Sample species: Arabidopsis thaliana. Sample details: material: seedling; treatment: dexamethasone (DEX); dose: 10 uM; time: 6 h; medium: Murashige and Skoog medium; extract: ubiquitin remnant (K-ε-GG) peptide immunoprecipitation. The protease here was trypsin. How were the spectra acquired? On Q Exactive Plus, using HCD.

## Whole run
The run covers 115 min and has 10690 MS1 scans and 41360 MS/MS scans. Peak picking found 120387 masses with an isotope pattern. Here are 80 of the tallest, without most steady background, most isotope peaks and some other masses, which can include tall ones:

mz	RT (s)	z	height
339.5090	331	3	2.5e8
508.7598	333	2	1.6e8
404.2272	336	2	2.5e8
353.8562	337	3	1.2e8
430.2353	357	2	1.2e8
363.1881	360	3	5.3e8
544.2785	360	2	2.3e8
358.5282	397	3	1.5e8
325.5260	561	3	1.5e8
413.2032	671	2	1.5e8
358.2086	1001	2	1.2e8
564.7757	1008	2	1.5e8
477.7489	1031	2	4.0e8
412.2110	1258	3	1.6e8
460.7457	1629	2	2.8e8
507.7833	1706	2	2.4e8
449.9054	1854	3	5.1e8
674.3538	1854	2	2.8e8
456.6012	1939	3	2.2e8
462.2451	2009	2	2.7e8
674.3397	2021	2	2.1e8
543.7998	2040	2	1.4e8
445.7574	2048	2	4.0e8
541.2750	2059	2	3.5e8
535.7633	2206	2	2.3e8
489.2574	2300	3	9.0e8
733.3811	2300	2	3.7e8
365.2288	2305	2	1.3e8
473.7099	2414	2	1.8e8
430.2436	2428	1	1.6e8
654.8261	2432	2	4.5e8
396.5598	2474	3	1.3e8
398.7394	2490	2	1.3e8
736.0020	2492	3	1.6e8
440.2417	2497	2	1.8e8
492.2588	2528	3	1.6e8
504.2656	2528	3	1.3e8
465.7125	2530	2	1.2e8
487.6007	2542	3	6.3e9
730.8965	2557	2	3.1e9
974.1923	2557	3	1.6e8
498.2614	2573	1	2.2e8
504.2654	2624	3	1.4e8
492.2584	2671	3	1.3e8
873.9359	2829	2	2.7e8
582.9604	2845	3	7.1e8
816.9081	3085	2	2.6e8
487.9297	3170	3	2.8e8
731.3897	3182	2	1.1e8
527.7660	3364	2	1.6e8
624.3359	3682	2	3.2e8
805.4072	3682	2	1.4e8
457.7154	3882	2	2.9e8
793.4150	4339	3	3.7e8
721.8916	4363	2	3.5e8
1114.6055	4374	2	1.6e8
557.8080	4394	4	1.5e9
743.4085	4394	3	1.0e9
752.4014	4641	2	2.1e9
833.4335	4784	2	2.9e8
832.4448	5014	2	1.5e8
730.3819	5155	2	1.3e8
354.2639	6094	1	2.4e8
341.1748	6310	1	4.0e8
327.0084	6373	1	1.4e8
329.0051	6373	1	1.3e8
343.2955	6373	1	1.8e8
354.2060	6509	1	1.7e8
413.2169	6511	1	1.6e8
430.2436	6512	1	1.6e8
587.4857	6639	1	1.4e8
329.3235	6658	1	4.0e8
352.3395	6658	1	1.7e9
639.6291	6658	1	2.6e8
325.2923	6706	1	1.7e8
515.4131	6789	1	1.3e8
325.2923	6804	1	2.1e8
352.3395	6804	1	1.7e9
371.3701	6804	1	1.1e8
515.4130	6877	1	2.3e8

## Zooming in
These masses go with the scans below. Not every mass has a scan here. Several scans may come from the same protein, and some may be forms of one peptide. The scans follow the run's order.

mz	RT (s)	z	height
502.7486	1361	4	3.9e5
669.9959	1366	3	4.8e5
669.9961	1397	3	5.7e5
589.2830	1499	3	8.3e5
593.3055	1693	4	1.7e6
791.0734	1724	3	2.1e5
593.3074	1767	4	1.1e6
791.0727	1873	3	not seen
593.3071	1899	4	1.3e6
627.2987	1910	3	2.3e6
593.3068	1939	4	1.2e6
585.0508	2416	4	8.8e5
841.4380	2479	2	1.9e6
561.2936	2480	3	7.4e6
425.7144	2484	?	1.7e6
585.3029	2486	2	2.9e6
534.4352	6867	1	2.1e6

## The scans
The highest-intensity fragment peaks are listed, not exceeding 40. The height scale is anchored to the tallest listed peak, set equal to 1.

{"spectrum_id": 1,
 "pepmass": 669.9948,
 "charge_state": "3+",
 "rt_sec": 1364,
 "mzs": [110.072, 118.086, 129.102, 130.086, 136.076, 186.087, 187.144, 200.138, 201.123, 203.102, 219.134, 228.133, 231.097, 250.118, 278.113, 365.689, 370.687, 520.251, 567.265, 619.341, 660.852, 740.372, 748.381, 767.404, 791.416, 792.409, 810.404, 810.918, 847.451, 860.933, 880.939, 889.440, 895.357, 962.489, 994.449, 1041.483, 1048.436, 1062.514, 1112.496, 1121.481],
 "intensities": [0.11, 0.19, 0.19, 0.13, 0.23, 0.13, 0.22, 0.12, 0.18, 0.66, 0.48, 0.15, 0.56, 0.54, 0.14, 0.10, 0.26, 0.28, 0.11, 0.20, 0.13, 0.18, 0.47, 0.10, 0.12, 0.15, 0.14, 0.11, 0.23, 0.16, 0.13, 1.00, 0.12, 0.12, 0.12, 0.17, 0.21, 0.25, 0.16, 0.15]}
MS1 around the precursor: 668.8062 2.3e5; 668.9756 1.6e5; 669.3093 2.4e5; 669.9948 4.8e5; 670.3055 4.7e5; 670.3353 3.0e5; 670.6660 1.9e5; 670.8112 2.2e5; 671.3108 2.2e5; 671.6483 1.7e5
Interpreted peaks:
m/z 619.341: y4
m/z 748.381: y5 +E
m/z 847.451: y6 +V
m/z 810.404: y13++
m/z 860.933: y14++ +T
m/z 889.440: y15++ +G
m/z 231.097: b2 +TE
m/z 1048.436: b10
m/z 129.102: y1-H2O
m/z 130.086: y1-NH3
m/z 365.689: y5-H2O++
m/z 880.939: y15-NH3++
m/z 203.102: a2
Peptide: TEGTSGEKEEIVEETK[GG]K, probability 85%; else other, probability 15%

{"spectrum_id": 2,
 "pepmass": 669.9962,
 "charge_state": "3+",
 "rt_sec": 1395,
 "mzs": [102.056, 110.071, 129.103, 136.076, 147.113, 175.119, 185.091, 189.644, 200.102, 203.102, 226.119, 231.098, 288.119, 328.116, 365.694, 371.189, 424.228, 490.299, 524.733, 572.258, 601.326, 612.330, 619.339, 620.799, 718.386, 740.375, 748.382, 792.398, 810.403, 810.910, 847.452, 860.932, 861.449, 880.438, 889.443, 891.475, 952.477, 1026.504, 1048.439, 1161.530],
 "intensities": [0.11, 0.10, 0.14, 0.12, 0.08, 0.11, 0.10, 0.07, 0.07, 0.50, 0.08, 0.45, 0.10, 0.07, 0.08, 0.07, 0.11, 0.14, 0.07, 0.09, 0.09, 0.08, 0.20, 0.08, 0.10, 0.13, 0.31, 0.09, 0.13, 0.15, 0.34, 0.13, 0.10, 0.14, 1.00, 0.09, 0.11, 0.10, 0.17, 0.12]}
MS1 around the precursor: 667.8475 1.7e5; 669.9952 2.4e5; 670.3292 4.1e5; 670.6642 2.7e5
The same precursor as scan 1. The peaks in common include that scan's b2, b10, y4, y5, y6, y13++, y14++ and y15++.
Interpreted peaks:
m/z 147.113: y1 +K
m/z 490.299: y3 +TK[GG]
m/z 619.339: y4 +E
m/z 748.382: y5 +E
m/z 847.452: y6 +V
m/z 424.228: y6++
m/z 810.403: y13++
m/z 860.932: y14++ +T
m/z 889.443: y15++ +G
m/z 231.098: b2 +TE
m/z 288.119: b3 +G
m/z 1048.439: b10
m/z 1161.530: b11 +I
m/z 129.103: y1-H2O
m/z 601.326: y4-H2O
m/z 365.694: y5-H2O++
m/z 880.438: y15-H2O++
m/z 572.258: b11-H2O++
m/z 203.102: a2
m/z 102.056: imm(E)
m/z 810.910: y13++ 13C
Peptide: TEGTSGEKEEIVEETK[GG]K, probability 99%

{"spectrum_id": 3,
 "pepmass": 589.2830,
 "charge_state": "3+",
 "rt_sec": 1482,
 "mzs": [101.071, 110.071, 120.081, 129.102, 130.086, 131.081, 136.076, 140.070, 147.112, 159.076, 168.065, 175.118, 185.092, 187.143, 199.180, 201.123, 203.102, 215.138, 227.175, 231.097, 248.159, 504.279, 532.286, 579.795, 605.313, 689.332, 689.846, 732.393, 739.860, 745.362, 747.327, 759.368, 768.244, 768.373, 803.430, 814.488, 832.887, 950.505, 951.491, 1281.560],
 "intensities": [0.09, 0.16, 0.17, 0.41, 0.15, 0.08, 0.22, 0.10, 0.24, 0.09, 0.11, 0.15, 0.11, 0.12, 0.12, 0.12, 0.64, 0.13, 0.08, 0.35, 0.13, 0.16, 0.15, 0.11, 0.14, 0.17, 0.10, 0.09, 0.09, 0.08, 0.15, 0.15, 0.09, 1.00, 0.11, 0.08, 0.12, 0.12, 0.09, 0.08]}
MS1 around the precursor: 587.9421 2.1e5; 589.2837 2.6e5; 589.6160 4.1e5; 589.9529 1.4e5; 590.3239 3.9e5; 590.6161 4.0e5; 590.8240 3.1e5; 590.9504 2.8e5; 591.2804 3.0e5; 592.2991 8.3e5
Relative to scan 1, this peptide measures about 242.14 Da lighter. Shared peaks include that scan's b2. Moved by the same mass, divided by the ion's charge: scan 1's y6 to 605.313 (y5 here), y13++ to 689.332 (y12++ here), y14++ to 739.860 (y13++ here), y15++ to 768.373 (y14++ here).
Interpreted peaks:
m/z 147.112: y1 +K
m/z 248.159: y2 +T
m/z 605.313: y5 +VEE
m/z 689.332: y12++
m/z 739.860: y13++ +T
m/z 768.373: y14++ +G
m/z 832.887: y15++ +E
m/z 231.097: b2 +TE
m/z 129.102: y1-H2O
m/z 130.086: y1-NH3
m/z 759.368: y14-H2O++
m/z 203.102: a2
m/z 131.081: int(GT-CO)
m/z 159.076: int(GT)
Peptide: TEGTSGEKEEIVEETK, probability 90%

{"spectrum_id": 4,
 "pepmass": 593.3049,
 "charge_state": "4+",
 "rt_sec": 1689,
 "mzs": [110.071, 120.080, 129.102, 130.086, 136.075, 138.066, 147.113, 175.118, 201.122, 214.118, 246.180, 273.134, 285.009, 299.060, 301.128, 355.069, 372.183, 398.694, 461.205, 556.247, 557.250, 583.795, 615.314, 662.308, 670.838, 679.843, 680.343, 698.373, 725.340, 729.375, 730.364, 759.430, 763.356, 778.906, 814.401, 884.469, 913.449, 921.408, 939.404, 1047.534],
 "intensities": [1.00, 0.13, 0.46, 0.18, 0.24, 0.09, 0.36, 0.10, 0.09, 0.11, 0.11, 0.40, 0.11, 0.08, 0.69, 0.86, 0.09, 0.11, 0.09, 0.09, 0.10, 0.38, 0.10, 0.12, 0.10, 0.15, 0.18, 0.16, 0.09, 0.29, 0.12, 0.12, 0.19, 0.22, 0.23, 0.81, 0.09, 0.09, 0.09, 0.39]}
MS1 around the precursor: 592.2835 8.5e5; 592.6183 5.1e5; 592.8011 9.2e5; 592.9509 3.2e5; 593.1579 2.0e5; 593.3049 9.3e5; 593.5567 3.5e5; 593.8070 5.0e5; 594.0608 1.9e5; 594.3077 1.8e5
Interpreted peaks:
m/z 147.113: y1 +K
m/z 730.364: y6
m/z 615.314: y9++ +EK[GG]K
m/z 679.843: y10++ +E
m/z 729.375: y11++ +V
m/z 778.906: y12++ +V
m/z 372.183: b7++
m/z 814.401: b8 +A
m/z 913.449: b9 +V
m/z 129.102: y1-H2O
m/z 130.086: y1-NH3
m/z 670.838: y10-H2O++
m/z 725.340: b7-H2O
m/z 398.694: b8-H2O++
m/z 680.343: y10++ 13C
Peptide: KGETPETAVVEEK[GG]KPEVEEK, probability 50%; else KGETPETAVVEEKK[GG]PEVEEK, probability 40%

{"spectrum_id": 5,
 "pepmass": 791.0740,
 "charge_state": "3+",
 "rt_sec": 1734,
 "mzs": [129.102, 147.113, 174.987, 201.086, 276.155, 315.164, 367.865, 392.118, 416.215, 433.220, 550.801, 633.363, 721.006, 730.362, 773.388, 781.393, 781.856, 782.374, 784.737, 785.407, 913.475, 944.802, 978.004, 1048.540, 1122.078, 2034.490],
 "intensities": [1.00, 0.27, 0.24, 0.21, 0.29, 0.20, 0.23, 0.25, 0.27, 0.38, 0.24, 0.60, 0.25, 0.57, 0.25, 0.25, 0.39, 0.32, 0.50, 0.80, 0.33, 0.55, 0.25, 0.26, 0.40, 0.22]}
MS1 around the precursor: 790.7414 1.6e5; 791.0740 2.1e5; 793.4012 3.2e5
Interpreted peaks:
m/z 147.113: y1 +K
m/z 276.155: y2 +E
m/z 730.362: y6
m/z 550.801: y8++ +KK[GG]
m/z 978.004: y16++
m/z 315.164: b3 +KGE
m/z 416.215: b4 +T
m/z 129.102: y1-H2O
m/z 784.737: prec-H2O+++
Peptide: KGETPETAVVEEKK[GG]PEVEEK via the M+1 peak, probability 55%; else KGETPETAVVEEK[GG]KPEVEEK via the M+1 peak, probability 35%

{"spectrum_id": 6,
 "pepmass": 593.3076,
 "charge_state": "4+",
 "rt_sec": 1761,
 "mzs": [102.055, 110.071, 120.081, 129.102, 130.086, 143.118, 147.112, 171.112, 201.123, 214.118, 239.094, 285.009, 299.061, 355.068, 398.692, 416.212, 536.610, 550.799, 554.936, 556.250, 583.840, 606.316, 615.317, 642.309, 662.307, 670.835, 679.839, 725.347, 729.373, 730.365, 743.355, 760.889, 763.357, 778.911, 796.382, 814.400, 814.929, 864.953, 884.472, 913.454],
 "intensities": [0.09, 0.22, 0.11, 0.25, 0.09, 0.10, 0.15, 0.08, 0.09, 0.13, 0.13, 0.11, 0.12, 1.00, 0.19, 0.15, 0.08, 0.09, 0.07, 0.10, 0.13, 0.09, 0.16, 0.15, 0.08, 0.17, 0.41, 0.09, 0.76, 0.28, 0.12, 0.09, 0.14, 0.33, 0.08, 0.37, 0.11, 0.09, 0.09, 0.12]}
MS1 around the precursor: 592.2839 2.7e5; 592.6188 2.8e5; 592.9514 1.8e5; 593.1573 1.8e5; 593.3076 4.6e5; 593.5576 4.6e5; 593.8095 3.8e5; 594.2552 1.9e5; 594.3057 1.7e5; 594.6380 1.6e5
Interpreted peaks:
m/z 147.112: y1 +K
m/z 730.365: y6
m/z 550.799: y8++ +K[GG]K
m/z 615.317: y9++ +E
m/z 679.839: y10++ +E
m/z 729.373: y11++ +V
m/z 778.911: y12++ +V
m/z 864.953: y14++ +TA
m/z 416.212: b4
m/z 642.309: b6 +PE
m/z 743.355: b7 +T
m/z 814.400: b8 +A
m/z 913.454: b9 +V
m/z 129.102: y1-H2O
m/z 130.086: y1-NH3
m/z 606.316: y9-H2O++
m/z 670.835: y10-H2O++
m/z 725.347: b7-H2O
m/z 796.382: b8-H2O
m/z 398.692: b8-H2O++
m/z 143.118: int(AV-CO)
m/z 171.112: int(AV)
m/z 102.055: imm(E)
Peptide: KGETPETAVVEEK[GG]KPEVEEK, probability 60%; else KGETPETAVVEEKK[GG]PEVEEK, probability 40%

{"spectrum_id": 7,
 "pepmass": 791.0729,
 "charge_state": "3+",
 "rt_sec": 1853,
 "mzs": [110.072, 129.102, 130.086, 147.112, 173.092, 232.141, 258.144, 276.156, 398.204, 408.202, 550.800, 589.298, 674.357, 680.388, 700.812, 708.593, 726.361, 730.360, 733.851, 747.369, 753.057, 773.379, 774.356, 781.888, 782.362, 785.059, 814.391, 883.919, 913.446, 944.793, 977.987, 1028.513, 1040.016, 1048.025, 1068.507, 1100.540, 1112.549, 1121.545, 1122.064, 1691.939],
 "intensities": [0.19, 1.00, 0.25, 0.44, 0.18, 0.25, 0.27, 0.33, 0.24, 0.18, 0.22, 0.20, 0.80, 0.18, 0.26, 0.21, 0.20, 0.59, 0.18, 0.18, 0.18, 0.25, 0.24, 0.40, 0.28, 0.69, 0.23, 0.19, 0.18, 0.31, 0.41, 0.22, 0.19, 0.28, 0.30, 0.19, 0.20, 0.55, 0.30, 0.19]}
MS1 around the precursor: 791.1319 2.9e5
Interpreted peaks:
m/z 147.112: y1 +K
m/z 276.156: y2 +E
m/z 730.360: y6
m/z 550.800: y8++ +KK[GG]
m/z 977.987: y16++
m/z 1028.513: y17++ +T
m/z 1121.545: y19++ +GE
m/z 814.391: b8
m/z 913.446: b9 +V
m/z 1048.025: b18++
m/z 1112.549: b19++ +E
m/z 129.102: y1-H2O
m/z 130.086: y1-NH3
m/z 258.144: y2-H2O
m/z 398.204: b4-H2O
m/z 785.059: prec-NH3+++
m/z 173.092: int(TA)
Peptide: KGETPETAVVEEKK[GG]PEVEEK via the M+1 peak, probability 45%; else KGETPETAVVEEK[GG]KPEVEEK via the M+1 peak, probability 40%

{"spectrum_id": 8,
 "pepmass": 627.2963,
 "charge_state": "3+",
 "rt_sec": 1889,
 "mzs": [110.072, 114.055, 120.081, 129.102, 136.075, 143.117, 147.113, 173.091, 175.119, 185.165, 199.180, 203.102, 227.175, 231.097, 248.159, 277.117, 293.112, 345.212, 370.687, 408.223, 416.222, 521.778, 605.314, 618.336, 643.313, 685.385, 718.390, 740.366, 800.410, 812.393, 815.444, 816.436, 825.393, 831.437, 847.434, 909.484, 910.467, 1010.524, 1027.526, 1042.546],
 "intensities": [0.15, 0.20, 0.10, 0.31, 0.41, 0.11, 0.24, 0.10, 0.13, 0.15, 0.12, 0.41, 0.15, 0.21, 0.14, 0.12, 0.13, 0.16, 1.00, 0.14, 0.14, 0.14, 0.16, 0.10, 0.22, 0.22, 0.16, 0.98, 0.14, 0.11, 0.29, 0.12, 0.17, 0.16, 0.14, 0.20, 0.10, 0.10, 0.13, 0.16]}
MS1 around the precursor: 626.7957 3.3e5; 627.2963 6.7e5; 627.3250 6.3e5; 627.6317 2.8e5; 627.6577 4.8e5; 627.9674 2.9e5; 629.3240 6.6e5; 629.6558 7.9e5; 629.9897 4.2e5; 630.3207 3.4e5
Against scan 3, the neutral mass is about 114.04 Da heavier. The peaks in common include scan 3's b2, y1, y2 and y5. Moved by the same mass, divided by the ion's charge: scan 3's y14++ to 825.393.
Interpreted peaks:
m/z 147.113: y1 +K
m/z 248.159: y2 +T
m/z 605.314: y5 +VEE
m/z 718.390: y6 +I
m/z 847.434: y7 +E
m/z 825.393: y14++
m/z 231.097: b2 +TE
m/z 129.102: y1-H2O
m/z 203.102: a2
Peptide: TEGTSGEK[GG]EEIVEETK, probability 90%

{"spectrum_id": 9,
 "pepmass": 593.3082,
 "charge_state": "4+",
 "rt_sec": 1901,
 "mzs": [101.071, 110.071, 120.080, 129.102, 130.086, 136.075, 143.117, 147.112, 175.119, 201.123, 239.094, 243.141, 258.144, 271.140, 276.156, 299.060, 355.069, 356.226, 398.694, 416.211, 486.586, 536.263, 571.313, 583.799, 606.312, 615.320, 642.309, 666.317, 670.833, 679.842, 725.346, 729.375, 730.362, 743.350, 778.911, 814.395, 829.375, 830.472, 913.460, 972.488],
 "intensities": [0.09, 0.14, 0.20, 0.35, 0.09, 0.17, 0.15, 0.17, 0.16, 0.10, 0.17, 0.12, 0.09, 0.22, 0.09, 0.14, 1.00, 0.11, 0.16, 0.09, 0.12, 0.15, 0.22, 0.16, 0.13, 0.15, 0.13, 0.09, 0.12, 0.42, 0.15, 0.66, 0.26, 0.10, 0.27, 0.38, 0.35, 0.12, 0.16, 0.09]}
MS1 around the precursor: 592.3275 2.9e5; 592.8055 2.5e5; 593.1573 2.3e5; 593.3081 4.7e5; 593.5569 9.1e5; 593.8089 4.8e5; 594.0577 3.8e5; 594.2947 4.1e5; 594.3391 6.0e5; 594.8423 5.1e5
Interpreted peaks:
m/z 147.112: y1 +K
m/z 276.156: y2 +E
m/z 730.362: y6
m/z 972.488: y7 +K[GG]
m/z 615.320: y9++ +EK
m/z 679.842: y10++ +E
m/z 729.375: y11++ +V
m/z 486.586: y11+++
m/z 778.911: y12++ +V
m/z 416.211: b4
m/z 642.309: b6 +PE
m/z 743.350: b7 +T
m/z 814.395: b8 +A
m/z 913.460: b9 +V
m/z 129.102: y1-H2O
m/z 130.086: y1-NH3
m/z 258.144: y2-H2O
m/z 606.312: y9-H2O++
m/z 670.833: y10-H2O++
m/z 725.346: b7-H2O
m/z 398.694: b8-H2O++
Peptide: KGETPETAVVEEKK[GG]PEVEEK, probability 75%; else KGETPETAVVEEK[GG]KPEVEEK, probability 25%

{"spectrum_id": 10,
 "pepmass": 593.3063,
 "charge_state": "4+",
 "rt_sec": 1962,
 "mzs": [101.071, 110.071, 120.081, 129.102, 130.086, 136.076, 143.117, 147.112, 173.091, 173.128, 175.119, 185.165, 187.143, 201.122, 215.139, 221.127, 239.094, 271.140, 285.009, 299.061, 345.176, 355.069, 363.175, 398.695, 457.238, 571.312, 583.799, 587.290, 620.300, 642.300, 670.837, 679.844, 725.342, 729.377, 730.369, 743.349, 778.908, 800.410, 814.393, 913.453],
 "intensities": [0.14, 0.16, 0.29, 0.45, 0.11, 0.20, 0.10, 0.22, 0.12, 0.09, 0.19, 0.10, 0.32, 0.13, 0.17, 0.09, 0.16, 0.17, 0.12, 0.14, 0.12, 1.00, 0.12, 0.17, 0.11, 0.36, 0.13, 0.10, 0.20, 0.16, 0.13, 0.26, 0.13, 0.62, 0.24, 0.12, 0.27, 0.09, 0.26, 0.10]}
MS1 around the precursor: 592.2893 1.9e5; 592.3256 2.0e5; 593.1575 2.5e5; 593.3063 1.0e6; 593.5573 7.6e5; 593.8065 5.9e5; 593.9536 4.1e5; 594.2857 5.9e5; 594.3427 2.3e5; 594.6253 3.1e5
Interpreted peaks:
m/z 147.112: y1 +K
m/z 730.369: y6
m/z 679.844: y10++
m/z 729.377: y11++ +V
m/z 778.908: y12++ +V
m/z 642.300: b6
m/z 743.349: b7 +T
m/z 814.393: b8 +A
m/z 913.453: b9 +V
m/z 457.238: b9++
m/z 129.102: y1-H2O
m/z 130.086: y1-NH3
m/z 670.837: y10-H2O++
m/z 725.342: b7-H2O
m/z 363.175: b7-H2O++
m/z 398.695: b8-H2O++
Peptide: KGETPETAVVEEKK[GG]PEVEEK, probability 50%; else KGETPETAVVEEK[GG]KPEVEEK, probability 35%

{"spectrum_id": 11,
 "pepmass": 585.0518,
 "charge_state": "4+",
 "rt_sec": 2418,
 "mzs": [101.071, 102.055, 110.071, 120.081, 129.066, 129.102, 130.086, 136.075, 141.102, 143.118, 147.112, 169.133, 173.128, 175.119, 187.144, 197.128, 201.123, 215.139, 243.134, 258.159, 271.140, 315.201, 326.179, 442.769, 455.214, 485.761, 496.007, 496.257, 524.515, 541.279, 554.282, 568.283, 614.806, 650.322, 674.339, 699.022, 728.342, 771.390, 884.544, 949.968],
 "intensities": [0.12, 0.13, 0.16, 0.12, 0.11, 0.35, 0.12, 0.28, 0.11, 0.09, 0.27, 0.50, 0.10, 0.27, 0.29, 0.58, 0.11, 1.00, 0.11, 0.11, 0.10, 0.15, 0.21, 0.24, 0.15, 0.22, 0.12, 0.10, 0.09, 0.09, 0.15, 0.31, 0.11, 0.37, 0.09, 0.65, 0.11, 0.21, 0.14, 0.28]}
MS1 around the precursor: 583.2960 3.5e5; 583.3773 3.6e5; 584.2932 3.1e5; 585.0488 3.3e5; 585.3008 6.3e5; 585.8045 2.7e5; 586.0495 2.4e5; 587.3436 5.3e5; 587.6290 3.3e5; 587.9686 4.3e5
Interpreted peaks:
m/z 147.112: y1 +K
m/z 315.201: y3 +PA
m/z 674.339: y6 +TEE
m/z 485.761: y9++ +PAK
m/z 614.806: y11++ +EE
m/z 650.322: y12++ +A
m/z 771.390: y13++ +K[GG]
m/z 949.968: y16++ +EEV
m/z 699.022: y18+++ +PV
m/z 524.515: y18++++
m/z 243.134: b2 +EI
m/z 129.102: y1-H2O
m/z 130.086: y1-NH3
m/z 201.123: y2-NH3
m/z 541.279: y10-H2O++
m/z 102.055: a1
m/z 215.139: a2
m/z 169.133: int(PV-CO)
m/z 197.128: int(PV)
m/z 455.214: int(PVEE)
m/z 554.282: int(PVEEV)
Peptide: EIPVEEVK[GG]AEEPAKTEEPAK, probability 90%

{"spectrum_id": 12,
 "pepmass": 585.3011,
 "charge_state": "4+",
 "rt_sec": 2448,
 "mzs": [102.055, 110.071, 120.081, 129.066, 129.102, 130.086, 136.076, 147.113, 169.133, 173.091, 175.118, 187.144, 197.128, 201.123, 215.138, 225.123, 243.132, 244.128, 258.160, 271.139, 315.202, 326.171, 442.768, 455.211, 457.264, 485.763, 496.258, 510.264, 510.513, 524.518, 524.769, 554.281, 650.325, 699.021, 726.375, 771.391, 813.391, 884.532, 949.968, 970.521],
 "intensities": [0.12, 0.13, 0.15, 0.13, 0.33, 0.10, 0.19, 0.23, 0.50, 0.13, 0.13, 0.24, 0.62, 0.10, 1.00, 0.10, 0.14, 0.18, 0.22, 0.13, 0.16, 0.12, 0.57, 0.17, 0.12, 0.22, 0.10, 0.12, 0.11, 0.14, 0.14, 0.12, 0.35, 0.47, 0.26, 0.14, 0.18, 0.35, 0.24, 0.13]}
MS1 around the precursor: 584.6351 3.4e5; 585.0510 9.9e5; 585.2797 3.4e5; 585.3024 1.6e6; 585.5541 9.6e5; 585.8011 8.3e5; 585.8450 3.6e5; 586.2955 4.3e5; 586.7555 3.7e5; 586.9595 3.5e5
Interpreted peaks:
m/z 147.113: y1 +K
m/z 315.202: y3 +PA
m/z 970.521: y9
m/z 485.763: y9++
m/z 650.325: y12++ +AEE
m/z 771.391: y13++ +K[GG]
m/z 949.968: y16++ +EEV
m/z 699.021: y18+++ +PV
m/z 524.518: y18++++
m/z 243.132: b2 +EI
m/z 129.102: y1-H2O
m/z 130.086: y1-NH3
m/z 201.123: y2-NH3
m/z 225.123: b2-H2O
m/z 102.055: a1
m/z 215.138: a2
m/z 326.171: int(PVE)
m/z 455.211: int(PVEE)
m/z 554.281: int(PVEEV)
m/z 524.769: y18++++ 13C
Peptide: EIPVEEVK[GG]AEEPAKTEEPAK via the M+1 peak, probability 90%

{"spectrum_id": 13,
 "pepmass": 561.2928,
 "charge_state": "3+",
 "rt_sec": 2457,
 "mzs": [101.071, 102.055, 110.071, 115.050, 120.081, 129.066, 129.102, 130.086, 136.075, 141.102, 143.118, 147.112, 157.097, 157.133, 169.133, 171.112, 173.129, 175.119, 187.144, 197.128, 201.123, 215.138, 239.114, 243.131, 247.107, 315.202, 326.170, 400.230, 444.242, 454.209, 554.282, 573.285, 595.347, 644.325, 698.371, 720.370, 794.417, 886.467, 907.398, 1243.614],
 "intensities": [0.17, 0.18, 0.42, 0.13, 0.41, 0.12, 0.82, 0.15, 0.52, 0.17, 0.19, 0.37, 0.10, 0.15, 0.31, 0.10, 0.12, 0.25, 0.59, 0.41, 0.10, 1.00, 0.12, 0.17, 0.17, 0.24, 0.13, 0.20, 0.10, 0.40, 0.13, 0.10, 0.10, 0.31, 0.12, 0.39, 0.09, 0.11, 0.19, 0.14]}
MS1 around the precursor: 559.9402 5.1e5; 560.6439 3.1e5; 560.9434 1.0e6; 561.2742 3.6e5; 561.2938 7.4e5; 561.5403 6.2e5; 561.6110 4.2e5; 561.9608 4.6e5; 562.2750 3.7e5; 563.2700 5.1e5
Relative to scan 11, the neutral mass is about 655.32 Da lighter. Shared peaks include scan 11's b2, y1 and y3.
Interpreted peaks:
m/z 147.112: y1 +K
m/z 315.202: y3 +PA
m/z 444.242: y4 +E
m/z 573.285: y5 +E
m/z 644.325: y6 +A
m/z 886.467: y7 +K[GG]
m/z 1243.614: y10 +EEV
m/z 720.370: y12++ +PV
m/z 243.131: b2 +EI
m/z 129.102: y1-H2O
m/z 130.086: y1-NH3
m/z 201.123: y2-NH3
m/z 102.055: a1
m/z 215.138: a2
m/z 326.170: int(PVE)
m/z 554.282: int(PVEEV)
Peptide: EIPVEEVK[GG]AEEPAK, probability 99%

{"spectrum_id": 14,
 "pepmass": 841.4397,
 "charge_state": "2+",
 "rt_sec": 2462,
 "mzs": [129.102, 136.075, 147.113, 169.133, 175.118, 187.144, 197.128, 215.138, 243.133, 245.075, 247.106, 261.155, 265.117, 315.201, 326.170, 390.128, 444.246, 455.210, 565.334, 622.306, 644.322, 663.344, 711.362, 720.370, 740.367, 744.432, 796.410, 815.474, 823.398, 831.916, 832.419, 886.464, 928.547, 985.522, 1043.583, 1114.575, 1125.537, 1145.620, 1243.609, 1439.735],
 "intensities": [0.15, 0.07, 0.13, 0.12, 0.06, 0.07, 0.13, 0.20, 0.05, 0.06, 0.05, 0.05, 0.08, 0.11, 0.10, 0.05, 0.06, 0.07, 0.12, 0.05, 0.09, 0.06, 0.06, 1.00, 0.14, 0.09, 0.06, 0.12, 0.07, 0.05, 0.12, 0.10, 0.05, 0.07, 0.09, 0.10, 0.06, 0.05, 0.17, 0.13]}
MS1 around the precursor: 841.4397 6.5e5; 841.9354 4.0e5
The same neutral mass as scan 13, in a different charge state and at about the same time. Recurring here: scan 13's b2, y1, y3, y4, y6, y7, y10 and y12++.
Interpreted peaks:
m/z 147.113: y1 +K
m/z 315.201: y3 +PA
m/z 444.246: y4 +E
m/z 644.322: y6 +AE
m/z 886.464: y7 +K[GG]
m/z 985.522: y8 +V
m/z 1114.575: y9 +E
m/z 1243.609: y10 +E
m/z 622.306: y10++
m/z 1439.735: y12 +PV
m/z 720.370: y12++
m/z 243.133: b2 +EI
m/z 796.410: b7
m/z 129.102: y1-H2O
m/z 663.344: y11-NH3++
m/z 711.362: y12-H2O++
m/z 215.138: a2
m/z 832.419: prec-H2O++
m/z 169.133: int(PV-CO)
m/z 197.128: int(PV)
m/z 326.170: int(PVE)
m/z 455.210: int(PVEE)
Peptide: EIPVEEVK[GG]AEEPAK, probability 99%

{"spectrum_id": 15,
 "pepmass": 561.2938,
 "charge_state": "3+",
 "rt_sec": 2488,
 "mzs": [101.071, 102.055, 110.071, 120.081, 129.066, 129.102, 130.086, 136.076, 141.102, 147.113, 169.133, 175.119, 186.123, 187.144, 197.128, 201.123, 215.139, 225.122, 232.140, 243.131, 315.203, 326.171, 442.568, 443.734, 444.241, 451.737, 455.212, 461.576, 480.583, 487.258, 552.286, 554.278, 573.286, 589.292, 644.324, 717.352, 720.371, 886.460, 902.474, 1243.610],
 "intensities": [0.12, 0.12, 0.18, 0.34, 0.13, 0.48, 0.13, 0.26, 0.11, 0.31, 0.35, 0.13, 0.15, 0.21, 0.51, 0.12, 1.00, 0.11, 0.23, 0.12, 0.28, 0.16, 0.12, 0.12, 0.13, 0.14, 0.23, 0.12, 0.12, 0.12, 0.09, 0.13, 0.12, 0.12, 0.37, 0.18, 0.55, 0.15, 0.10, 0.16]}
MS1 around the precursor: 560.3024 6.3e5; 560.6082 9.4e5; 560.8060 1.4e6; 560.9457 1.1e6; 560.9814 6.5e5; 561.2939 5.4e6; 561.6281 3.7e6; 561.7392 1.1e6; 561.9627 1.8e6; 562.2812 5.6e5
Same precursor as scan 13. Recurring here: that scan's y1, y3, y4, y5, y6, y7, y10 and y12++.
Interpreted peaks:
m/z 147.113: y1 +K
m/z 315.203: y3 +PA
m/z 444.241: y4 +E
m/z 573.286: y5 +E
m/z 644.324: y6 +A
m/z 886.460: y7 +K[GG]
m/z 443.734: y7++
m/z 1243.610: y10 +EEV
m/z 720.371: y12++ +PV
m/z 480.583: y12+++
m/z 243.131: b2 +EI
m/z 129.102: y1-H2O
m/z 130.086: y1-NH3
m/z 201.123: y2-NH3
m/z 225.122: b2-H2O
m/z 102.055: a1
m/z 215.139: a2
m/z 169.133: int(PV-CO)
m/z 197.128: int(PV)
m/z 326.171: int(PVE)
m/z 455.212: int(PVEE)
m/z 554.278: int(PVEEV)
Peptide: EIPVEEVK[GG]AEEPAK, probability 99%

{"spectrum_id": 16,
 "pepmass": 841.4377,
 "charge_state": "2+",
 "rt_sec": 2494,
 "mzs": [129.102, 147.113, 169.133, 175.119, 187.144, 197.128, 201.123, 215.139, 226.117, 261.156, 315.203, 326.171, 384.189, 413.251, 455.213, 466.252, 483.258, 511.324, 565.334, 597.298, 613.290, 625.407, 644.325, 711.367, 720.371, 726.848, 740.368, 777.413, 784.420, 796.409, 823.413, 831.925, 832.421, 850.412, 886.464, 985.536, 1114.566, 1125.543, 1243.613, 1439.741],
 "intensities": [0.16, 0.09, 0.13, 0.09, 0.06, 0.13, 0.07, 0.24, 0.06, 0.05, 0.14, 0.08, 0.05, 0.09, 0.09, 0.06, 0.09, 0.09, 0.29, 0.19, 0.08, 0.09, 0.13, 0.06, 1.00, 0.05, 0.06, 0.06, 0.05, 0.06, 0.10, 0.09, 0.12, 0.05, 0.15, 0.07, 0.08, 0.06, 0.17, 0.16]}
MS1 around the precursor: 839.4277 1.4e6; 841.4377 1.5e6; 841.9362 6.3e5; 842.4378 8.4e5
The same neutral mass as scan 15, in a different charge state and at about the same time. The peaks in common include scan 15's y1, y3, y6, y7, y10 and y12++.
Interpreted peaks:
m/z 147.113: y1 +K
m/z 315.203: y3 +PA
m/z 644.325: y6 +AEE
m/z 886.464: y7 +K[GG]
m/z 985.536: y8 +V
m/z 1114.566: y9 +E
m/z 1243.613: y10 +E
m/z 1439.741: y12 +PV
m/z 720.371: y12++
m/z 796.409: b7
m/z 129.102: y1-H2O
m/z 201.123: y2-NH3
m/z 711.367: y12-H2O++
m/z 215.139: a2
m/z 832.421: prec-H2O++
m/z 169.133: int(PV-CO)
m/z 197.128: int(PV)
m/z 326.171: int(PVE)
m/z 413.251: int(VK[GG]A)
m/z 455.213: int(PVEE)
Peptide: EIPVEEVK[GG]AEEPAK, probability 99%

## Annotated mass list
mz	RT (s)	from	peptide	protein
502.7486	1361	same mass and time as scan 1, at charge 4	TEGTSGEKEEIVEETK[GG]K	PCAP1
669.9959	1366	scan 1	TEGTSGEKEEIVEETK[GG]K	PCAP1
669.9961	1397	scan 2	TEGTSGEKEEIVEETK[GG]K	PCAP1
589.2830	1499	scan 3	TEGTSGEKEEIVEETK	PCAP1
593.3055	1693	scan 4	KGETPETAVVEEK[GG]KPEVEEK (site uncertain)	PCAP1
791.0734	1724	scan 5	KGETPETAVVEEKK[GG]PEVEEK via the M+1 peak (site uncertain)	PCAP1
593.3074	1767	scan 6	KGETPETAVVEEK[GG]KPEVEEK (site uncertain)	PCAP1
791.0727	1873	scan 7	KGETPETAVVEEKK[GG]PEVEEK via the M+1 peak (site uncertain)	PCAP1
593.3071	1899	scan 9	KGETPETAVVEEKK[GG]PEVEEK (site uncertain)	PCAP1
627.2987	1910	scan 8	TEGTSGEK[GG]EEIVEETK	PCAP1
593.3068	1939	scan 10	KGETPETAVVEEKK[GG]PEVEEK (site uncertain)	PCAP1
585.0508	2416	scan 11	EIPVEEVK[GG]AEEPAKTEEPAK	PCAP1
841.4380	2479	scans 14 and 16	EIPVEEVK[GG]AEEPAK	PCAP1
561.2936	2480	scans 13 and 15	EIPVEEVK[GG]AEEPAK	PCAP1
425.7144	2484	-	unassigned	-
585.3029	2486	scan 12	EIPVEEVK[GG]AEEPAKTEEPAK via the M+1 peak	PCAP1
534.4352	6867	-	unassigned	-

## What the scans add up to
- Scans 1, 2, 3, 4, 5, 6, 7, 8, 9, 10, 11, 12, 13, 14, 15 and 16: 5 peptides of Plasma membrane-associated cation-binding protein 1 (PCAP1, Q96262). These scans cover residues 138-193 of its 225 residues.